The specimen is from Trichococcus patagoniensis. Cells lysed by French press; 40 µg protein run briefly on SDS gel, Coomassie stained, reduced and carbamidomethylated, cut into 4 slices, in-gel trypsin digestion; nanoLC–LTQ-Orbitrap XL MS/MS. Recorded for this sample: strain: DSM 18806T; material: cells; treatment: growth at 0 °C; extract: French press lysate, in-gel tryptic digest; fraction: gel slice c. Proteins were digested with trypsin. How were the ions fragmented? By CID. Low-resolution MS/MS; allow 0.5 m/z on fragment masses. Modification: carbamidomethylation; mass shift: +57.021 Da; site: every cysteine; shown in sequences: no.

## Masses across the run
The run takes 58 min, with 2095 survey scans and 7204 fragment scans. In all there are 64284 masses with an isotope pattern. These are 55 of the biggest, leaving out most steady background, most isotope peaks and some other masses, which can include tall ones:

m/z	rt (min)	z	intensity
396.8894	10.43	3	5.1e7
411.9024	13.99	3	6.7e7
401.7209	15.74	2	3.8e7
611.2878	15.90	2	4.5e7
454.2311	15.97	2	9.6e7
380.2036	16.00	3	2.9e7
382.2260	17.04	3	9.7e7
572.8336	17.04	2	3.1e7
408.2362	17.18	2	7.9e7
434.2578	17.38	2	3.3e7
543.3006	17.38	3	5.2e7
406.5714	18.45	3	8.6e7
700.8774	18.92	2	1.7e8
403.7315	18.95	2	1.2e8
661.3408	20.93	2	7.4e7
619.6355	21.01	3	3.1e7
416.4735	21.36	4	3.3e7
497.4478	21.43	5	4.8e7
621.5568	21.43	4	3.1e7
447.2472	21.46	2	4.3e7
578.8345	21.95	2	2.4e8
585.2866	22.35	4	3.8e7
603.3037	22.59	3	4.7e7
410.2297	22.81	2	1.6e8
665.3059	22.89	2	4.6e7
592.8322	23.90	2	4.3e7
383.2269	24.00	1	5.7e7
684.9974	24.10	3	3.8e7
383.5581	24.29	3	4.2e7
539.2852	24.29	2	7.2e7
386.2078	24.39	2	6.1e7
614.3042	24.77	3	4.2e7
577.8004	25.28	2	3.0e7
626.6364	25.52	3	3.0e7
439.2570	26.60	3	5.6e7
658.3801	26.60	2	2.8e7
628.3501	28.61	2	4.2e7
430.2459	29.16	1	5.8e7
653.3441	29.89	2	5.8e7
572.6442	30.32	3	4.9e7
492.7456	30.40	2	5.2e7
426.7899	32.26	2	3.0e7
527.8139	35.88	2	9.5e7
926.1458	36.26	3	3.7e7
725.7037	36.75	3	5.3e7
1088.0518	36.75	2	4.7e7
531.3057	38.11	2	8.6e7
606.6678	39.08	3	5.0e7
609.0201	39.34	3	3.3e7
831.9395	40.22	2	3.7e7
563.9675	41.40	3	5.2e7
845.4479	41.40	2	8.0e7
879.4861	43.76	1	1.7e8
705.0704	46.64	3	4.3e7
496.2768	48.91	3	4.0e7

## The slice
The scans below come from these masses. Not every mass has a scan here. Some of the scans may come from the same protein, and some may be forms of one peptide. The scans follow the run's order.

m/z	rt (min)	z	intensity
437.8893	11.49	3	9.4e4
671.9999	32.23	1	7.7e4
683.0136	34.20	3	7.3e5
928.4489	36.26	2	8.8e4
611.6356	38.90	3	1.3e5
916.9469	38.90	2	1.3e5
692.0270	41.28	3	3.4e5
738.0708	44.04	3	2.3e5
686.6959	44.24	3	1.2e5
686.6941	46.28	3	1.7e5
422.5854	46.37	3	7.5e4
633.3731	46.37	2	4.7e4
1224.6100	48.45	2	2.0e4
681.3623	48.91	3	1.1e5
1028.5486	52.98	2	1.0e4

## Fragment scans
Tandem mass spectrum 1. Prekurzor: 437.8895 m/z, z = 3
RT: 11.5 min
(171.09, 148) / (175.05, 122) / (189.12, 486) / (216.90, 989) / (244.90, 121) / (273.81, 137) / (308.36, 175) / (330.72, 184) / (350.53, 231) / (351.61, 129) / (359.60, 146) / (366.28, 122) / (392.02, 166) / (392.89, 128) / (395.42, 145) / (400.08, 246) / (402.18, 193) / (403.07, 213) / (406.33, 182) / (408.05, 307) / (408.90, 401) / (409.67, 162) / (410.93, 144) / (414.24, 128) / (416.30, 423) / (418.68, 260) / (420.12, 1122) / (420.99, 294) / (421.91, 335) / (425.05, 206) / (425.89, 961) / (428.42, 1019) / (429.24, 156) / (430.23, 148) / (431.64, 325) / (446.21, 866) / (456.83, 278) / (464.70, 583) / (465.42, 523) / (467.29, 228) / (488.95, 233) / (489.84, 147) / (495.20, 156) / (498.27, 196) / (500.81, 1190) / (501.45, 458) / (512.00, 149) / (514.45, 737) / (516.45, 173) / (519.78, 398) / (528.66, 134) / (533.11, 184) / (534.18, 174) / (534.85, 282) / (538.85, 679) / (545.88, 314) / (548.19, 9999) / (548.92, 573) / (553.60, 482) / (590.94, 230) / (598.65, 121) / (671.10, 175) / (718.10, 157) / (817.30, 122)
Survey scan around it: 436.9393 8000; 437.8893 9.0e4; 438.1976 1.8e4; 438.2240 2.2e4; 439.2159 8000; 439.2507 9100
Ranked matches:
1. SEGFGM[+15.9949]EVKRR (strong, 95%)
Source protein: Glutamyl-tRNA(Gln) amidotransferase subunit A (gatA, A0A2T5IMB0)
Marked peaks:
446.21  y7^2
519.78  y8^2
548.19  y9^2
216.90  b2
189.12  a2

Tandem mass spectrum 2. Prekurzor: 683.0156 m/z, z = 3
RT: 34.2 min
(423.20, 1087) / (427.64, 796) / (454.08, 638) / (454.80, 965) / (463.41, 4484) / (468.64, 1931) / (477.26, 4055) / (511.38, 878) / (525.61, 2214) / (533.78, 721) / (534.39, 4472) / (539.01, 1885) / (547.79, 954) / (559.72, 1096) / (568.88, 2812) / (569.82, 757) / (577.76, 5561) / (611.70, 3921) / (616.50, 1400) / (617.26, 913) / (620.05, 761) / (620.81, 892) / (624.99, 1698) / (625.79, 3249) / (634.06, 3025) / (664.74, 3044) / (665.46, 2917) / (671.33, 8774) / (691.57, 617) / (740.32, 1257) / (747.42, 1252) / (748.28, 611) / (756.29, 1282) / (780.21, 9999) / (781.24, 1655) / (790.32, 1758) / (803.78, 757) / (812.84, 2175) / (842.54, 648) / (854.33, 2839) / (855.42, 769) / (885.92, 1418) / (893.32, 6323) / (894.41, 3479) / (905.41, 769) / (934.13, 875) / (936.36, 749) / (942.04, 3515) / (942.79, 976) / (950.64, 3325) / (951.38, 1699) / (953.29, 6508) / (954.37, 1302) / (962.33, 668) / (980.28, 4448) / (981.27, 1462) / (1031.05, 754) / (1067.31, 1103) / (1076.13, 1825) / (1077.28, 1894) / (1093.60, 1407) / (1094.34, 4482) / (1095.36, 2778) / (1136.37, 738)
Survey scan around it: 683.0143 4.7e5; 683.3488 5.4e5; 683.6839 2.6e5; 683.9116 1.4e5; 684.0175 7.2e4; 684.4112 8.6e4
Ranked matches:
1. YGYRAENVNSLDELYIK (very strong, 99%)
Source protein: Glutamyl-tRNA(Gln) amidotransferase subunit A (gatA, A0A2T5IMB0)
Marked peaks:
423.20  y3
665.46  y5
780.21  y6
893.32  y7
980.28  y8
1094.34  y9
547.79  y9^2
740.32  b6
854.33  b7
427.64  b7^2
953.29  b8
477.26  b8^2
1067.31  b9
534.39  b9^2
577.76  b10^2
634.06  b11^2
691.57  b12^2
756.29  b13^2
812.84  b14^2
950.64  b16^2
962.33  y8-18
936.36  b8-17
1136.37  b10-18
747.42  b13-18^2
803.78  b14-18^2
942.04  b16-18^2 or y16^2
781.24  y6+i
855.42  b7+i
954.37  b8+i
981.27  y8+i
1095.36  y9+i

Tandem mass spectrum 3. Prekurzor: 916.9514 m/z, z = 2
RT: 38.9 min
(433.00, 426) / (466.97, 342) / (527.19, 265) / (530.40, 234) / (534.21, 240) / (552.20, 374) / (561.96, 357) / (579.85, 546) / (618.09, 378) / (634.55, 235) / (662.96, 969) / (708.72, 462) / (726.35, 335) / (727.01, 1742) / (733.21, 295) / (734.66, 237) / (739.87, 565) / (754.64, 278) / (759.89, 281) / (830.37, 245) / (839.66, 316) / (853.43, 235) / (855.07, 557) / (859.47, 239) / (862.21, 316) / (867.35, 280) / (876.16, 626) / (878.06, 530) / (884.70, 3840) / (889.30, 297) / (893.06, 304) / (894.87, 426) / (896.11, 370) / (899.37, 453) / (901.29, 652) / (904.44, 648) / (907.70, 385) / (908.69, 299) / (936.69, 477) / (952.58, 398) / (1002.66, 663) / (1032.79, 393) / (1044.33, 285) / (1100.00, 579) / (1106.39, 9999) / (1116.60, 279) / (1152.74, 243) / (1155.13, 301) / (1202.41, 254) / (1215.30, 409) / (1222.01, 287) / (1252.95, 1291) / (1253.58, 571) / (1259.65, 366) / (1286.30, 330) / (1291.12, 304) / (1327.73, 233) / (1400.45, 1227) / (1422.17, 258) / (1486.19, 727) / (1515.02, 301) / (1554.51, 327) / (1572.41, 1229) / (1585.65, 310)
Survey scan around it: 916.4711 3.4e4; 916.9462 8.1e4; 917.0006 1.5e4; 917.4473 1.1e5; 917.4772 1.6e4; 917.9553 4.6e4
Ranked matches:
1. M[+15.9949]LGDFM[+15.9949]PIYDATVVTK (very strong, 99%)
Source protein: Glutamyl-tRNA(Gln) amidotransferase subunit A (gatA, A0A2T5IMB0)
Marked peaks:
618.09  y6
733.21  y7
1106.39  y10
1400.45  y12
1572.41  y14
433.00  b4
727.01  b6
1215.30  b10
1286.30  b11
1585.65  b14
1554.51  y14-18
561.96  b5-18

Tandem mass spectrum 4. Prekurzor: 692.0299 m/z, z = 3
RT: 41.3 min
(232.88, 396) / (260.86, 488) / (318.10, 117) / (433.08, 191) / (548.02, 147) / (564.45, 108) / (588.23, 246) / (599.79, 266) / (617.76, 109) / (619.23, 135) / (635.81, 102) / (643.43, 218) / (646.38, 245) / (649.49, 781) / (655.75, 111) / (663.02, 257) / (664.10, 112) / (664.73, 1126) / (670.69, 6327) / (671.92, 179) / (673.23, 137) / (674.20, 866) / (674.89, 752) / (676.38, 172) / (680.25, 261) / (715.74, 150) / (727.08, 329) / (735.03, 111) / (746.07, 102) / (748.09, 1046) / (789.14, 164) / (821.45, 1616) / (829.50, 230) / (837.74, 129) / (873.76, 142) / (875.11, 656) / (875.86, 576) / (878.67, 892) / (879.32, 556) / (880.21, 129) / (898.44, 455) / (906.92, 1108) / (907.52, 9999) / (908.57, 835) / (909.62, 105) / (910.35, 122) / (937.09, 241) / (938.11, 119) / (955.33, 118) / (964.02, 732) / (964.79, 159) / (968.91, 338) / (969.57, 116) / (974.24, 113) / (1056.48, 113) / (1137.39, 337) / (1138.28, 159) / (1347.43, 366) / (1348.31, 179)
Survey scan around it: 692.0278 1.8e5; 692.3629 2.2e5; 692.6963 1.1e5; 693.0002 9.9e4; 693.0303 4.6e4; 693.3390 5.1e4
Ranked matches:
1. M[+15.9949]LGDFM[+15.9949]PIYDATVVTKLK (very strong, 99%)
Source protein: Glutamyl-tRNA(Gln) amidotransferase subunit A (gatA, A0A2T5IMB0)
Marked peaks:
588.23  y5
1137.39  y10
1347.43  y12
674.20  y12^2
748.09  y13^2
821.45  y14^2
878.67  y15^2
907.52  y16^2
964.02  y17^2
260.86  b2
727.08  b6
937.09  b8
898.44  y16-18^2
232.88  a2
938.11  b8+i
1138.28  y10+i
1348.31  y12+i

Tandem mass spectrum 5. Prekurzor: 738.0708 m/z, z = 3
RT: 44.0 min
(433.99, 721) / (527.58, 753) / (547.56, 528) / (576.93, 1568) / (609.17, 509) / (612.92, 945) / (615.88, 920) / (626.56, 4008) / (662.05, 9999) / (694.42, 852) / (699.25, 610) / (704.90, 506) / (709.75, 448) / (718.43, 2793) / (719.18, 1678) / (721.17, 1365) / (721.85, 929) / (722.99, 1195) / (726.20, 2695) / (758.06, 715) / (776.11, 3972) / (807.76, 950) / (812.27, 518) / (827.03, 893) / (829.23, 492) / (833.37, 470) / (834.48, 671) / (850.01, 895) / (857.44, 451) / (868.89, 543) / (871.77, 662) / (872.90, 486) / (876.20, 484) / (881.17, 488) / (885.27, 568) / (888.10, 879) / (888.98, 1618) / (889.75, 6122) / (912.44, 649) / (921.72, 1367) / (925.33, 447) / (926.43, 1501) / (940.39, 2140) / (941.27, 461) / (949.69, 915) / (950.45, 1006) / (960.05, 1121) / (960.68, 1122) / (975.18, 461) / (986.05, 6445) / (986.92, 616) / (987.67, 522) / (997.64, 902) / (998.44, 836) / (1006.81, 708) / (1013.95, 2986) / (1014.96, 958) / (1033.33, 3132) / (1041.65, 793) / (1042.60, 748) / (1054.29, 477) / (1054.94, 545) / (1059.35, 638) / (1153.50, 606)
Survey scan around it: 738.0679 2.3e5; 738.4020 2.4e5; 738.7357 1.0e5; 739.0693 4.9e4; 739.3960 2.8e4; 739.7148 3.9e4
Ranked matches:
1. RIQEVEGIEVVAINDLTDAK (very strong, 99%)
Source protein: Glyceraldehyde-3-phosphate dehydrogenase (C8U37_105161, A0A2T5IN64)
Marked peaks:
433.99  y4
662.05  y6
776.11  y7
960.05  y9
1059.35  y10
812.27  b7
925.33  b8
1054.29  b9
527.58  b9^2
1153.50  b10
576.93  b10^2
626.56  b11^2
719.18  b13^2
833.37  b15^2
889.75  b16^2
940.39  b17^2
997.64  b18^2
1033.33  b19^2
758.06  y7-18
609.17  b5-17

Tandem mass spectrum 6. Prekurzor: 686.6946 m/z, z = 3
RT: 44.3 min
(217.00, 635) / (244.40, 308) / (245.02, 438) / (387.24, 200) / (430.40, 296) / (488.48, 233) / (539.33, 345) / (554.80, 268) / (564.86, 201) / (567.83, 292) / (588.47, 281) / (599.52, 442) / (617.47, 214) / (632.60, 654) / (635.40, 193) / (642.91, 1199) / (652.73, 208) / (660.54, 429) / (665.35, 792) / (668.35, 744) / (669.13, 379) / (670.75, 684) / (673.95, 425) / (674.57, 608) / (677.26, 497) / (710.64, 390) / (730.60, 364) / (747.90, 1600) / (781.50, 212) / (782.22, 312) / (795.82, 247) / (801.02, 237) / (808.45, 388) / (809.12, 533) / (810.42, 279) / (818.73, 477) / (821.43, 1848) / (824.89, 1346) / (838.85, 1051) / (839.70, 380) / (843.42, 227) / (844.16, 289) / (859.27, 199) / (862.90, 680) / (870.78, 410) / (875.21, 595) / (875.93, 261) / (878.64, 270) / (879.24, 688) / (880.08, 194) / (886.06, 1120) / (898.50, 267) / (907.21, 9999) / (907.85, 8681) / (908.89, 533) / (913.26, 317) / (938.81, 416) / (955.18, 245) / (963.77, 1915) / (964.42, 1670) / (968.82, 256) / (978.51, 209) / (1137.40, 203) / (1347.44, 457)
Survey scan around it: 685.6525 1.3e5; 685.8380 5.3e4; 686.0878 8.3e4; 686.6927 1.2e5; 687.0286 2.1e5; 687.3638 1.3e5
Compared with scan 4, this peptide measures about 16.01 Da lighter. Shared peaks include that scan's y5, y12^2, y13^2, y14^2, y16^2 and y17^2.
Ranked matches:
1. MLGDFM[+15.9949]PIYDATVVTKLK (very strong, 99%)
Source protein: Glutamyl-tRNA(Gln) amidotransferase subunit A (gatA, A0A2T5IMB0)
Marked peaks:
588.47  y5
674.57  y12^2
747.90  y13^2
821.43  y14^2
879.24  y15^2
907.21  y16^2
963.77  y17^2
808.45  b7

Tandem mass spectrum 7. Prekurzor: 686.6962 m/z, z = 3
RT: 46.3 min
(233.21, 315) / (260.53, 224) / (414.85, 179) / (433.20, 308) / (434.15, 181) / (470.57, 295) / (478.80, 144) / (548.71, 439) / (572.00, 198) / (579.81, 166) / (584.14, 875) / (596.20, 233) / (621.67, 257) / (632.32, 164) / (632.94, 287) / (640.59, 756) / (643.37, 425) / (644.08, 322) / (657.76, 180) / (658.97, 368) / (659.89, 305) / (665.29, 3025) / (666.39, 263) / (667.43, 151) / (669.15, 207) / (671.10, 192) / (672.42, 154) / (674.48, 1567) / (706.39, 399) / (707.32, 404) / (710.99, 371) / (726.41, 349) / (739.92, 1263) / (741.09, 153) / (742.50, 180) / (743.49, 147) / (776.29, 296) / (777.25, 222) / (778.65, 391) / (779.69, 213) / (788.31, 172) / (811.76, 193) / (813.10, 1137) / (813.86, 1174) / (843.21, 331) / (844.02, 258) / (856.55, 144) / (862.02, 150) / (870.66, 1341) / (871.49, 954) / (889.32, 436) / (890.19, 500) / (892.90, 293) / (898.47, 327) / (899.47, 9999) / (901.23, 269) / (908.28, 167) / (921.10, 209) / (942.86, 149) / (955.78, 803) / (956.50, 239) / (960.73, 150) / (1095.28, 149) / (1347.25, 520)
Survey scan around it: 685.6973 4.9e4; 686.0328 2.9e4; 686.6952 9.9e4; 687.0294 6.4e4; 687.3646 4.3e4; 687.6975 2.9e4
Compared with scan 4, the neutral mass is about 16.00 Da lighter. Shared peaks include scan 4's y12^2. Shifted by that mass, divided by the ion's charge: scan 4's y13^2 to 739.92, y14^2 to 813.86, y15^2 to 870.66, y16^2 to 899.47, y17^2 to 955.78.
Ranked matches:
1. M[+15.9949]LGDFMPIYDATVVTKLK (very strong, 99%)
Source protein: Glutamyl-tRNA(Gln) amidotransferase subunit A (gatA, A0A2T5IMB0)
Marked peaks:
674.48  y12^2
739.92  y13^2
813.86  y14^2
870.66  y15^2
899.47  y16^2
955.78  y17^2
433.20  b4
665.29  y12-18^2
233.21  a2

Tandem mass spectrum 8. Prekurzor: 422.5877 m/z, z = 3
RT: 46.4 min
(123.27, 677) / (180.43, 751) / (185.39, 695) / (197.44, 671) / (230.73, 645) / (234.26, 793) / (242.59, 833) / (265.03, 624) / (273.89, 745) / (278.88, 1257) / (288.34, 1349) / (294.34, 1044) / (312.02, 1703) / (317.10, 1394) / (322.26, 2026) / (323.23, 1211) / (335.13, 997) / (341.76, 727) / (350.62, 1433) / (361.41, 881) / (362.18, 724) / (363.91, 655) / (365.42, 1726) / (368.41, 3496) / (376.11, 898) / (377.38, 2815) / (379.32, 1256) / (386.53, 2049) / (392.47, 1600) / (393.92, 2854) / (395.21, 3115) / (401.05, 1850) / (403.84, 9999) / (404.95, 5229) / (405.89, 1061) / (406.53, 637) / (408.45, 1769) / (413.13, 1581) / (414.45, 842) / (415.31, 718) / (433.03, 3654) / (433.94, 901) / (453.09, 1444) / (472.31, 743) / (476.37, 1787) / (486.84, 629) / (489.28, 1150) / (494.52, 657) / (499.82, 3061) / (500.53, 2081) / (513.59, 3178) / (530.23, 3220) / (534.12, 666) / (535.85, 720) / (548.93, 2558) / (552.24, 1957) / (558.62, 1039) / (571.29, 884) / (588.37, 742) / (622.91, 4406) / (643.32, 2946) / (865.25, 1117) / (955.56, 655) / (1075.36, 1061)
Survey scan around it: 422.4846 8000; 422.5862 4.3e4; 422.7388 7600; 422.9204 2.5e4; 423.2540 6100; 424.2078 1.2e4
Ranked matches:
1. HGPLFALELLR (very strong, 99%)
Source protein: Quaternary amine transport ATP-binding protein (C8U37_11058, A0A2T5IK07)
Marked peaks:
401.05  y3
530.23  y4
643.32  y5
322.26  y5^2
552.24  b5
312.02  b6^2
368.41  b7^2
865.25  b8
433.03  b8^2
273.89  b3-18
534.12  b5-18

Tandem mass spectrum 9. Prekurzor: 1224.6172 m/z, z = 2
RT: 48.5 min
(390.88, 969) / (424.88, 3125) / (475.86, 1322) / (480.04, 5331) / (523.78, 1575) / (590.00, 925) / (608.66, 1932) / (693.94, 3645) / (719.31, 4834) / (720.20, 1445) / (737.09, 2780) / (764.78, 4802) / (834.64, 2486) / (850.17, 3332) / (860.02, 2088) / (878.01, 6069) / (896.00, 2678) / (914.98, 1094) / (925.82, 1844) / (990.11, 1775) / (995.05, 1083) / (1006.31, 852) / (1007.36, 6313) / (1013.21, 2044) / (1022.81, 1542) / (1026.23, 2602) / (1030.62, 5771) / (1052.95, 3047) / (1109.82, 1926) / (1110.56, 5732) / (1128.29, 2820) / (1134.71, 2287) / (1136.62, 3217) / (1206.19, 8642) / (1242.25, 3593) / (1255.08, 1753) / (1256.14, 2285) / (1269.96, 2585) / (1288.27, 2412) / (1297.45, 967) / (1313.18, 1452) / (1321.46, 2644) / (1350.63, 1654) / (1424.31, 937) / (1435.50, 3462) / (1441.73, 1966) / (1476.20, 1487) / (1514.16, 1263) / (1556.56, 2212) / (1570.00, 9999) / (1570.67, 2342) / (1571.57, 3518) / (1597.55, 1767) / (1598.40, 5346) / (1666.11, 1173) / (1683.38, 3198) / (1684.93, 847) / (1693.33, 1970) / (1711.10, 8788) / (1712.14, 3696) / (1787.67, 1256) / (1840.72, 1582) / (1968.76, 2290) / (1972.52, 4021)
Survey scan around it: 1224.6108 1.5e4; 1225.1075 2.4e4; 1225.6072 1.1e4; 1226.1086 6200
Ranked matches:
1. IYQAAFALEQANDYLEQHPNL (strong, 90%)
Source protein: Glutamyl-tRNA(Gln) amidotransferase subunit A (gatA, A0A2T5IMB0)
Marked peaks:
480.04  y4
737.09  y6
850.17  y7
1013.21  y8
1128.29  y9
1242.25  y10
1313.18  y11
1570.67  y13
1683.38  y14
1972.52  y17
475.86  b4
693.94  b6
1007.36  b9
1206.19  b11
1435.50  b13
1598.40  b14
1840.72  b16
1968.76  b17
590.00  y5-18
1424.31  y12-17
860.02  b8-18
990.11  b9-17
878.01  b8 or y15^2

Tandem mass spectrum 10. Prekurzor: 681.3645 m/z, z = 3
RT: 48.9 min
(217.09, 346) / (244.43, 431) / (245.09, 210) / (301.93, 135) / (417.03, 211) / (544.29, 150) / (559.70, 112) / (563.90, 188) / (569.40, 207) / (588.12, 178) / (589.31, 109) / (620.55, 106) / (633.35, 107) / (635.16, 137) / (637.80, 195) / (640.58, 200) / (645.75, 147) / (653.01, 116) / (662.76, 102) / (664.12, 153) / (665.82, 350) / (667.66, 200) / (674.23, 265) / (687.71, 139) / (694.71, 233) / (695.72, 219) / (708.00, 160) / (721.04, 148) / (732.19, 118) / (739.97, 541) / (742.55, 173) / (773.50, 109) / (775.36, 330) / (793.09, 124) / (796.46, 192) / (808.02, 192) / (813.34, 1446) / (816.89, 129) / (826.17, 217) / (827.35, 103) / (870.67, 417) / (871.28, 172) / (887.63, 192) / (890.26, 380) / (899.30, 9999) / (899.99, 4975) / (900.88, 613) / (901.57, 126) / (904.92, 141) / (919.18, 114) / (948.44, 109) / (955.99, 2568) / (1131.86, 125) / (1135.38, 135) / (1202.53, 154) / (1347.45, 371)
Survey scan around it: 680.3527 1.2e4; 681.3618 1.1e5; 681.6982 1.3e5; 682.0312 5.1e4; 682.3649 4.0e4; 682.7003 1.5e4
Against scan 6, the neutral mass is about 15.99 Da lighter. Recurring here: that scan's y12^2. Shifted by that mass, divided by the ion's charge: that scan's y13^2 to 739.97, y14^2 to 813.34, y16^2 to 899.30, y17^2 to 955.99.
Ranked matches:
1. MLGDFMPIYDATVVTKLK (very strong, 99%)
Source protein: Glutamyl-tRNA(Gln) amidotransferase subunit A (gatA, A0A2T5IMB0)
Marked peaks:
569.40  y10^2
674.23  y12^2
739.97  y13^2
813.34  y14^2
899.30  y16^2
955.99  y17^2
245.09  b2
417.03  b4
217.09  a2

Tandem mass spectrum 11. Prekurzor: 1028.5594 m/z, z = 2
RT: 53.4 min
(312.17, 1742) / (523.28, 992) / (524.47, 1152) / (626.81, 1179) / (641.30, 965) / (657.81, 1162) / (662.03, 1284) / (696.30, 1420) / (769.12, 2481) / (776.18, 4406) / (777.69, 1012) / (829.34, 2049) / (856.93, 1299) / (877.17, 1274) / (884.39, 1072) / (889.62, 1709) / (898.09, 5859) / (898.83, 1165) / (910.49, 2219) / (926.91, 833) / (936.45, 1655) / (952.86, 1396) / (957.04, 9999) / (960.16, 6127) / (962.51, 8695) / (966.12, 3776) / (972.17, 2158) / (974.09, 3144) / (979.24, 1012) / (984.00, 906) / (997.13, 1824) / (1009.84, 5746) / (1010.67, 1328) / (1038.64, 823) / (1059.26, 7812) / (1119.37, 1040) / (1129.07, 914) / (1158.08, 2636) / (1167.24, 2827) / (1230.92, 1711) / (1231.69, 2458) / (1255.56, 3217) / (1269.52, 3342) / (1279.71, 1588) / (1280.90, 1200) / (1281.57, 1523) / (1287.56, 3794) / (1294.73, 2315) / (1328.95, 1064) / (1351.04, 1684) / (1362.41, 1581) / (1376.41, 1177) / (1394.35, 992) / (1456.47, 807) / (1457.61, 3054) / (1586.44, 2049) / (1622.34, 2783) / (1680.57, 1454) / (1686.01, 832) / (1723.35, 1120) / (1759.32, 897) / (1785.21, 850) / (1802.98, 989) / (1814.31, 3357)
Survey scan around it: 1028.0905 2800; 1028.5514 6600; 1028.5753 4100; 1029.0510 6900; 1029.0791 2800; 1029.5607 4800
Relative to scan 5, the neutral mass is about 156.09 Da lighter. Shared peaks include that scan's y6, y7, y9 and y10. Moved by the same mass: that scan's b8 to 769.12 (b7 here), b9 to 898.09 (b8 here), b10 to 997.13 (b9 here).
Ranked matches:
1. IQEVEGIEVVAINDLTDAK (very strong, 99%)
Source protein: Glyceraldehyde-3-phosphate dehydrogenase (C8U37_105161, A0A2T5IN64)
Marked peaks:
662.03  y6
776.18  y7
960.16  y9
1059.26  y10
1287.56  y12
1457.61  y14
1586.44  y15
769.12  b7
898.09  b8
997.13  b9
1167.24  b11
1394.35  b13
898.83  y17-18^2
979.24  b9-18
1376.41  b13-18

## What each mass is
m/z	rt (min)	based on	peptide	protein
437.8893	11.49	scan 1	SEGFGM[+15.9949]EVKRR	gatA
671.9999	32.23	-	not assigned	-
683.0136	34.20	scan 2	YGYRAENVNSLDELYIK	gatA
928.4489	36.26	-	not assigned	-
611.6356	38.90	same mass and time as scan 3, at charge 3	M[+15.9949]LGDFM[+15.9949]PIYDATVVTK	gatA
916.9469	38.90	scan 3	M[+15.9949]LGDFM[+15.9949]PIYDATVVTK	gatA
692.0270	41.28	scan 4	M[+15.9949]LGDFM[+15.9949]PIYDATVVTKLK	gatA
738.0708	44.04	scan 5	RIQEVEGIEVVAINDLTDAK	Glyceraldehyde-3-phosphate dehydrogenase (A0A2T5IN64)
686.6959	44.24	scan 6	MLGDFM[+15.9949]PIYDATVVTKLK	gatA
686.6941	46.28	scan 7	M[+15.9949]LGDFMPIYDATVVTKLK	gatA
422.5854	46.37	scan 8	HGPLFALELLR	Quaternary amine transport ATP-binding protein (A0A2T5IK07)
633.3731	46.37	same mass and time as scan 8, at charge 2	HGPLFALELLR	Quaternary amine transport ATP-binding protein (A0A2T5IK07)
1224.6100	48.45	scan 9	IYQAAFALEQANDYLEQHPNL	gatA
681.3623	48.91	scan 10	MLGDFMPIYDATVVTKLK	gatA
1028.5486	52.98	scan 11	IQEVEGIEVVAINDLTDAK	Glyceraldehyde-3-phosphate dehydrogenase (A0A2T5IN64)

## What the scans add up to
- Scans 1, 2, 3, 4, 6, 7, 9 and 10: 5 peptides of Glutamyl-tRNA(Gln) amidotransferase subunit A (gatA, A0A2T5IMB0). These scans cover residues 93-110, 327-343, 346-356 and 464-484 of its 484 residues.
- Scans 5 and 11: 2 peptides of Glyceraldehyde-3-phosphate dehydrogenase (C8U37_105161, A0A2T5IN64). These scans cover residues 20-39 of its 333 residues.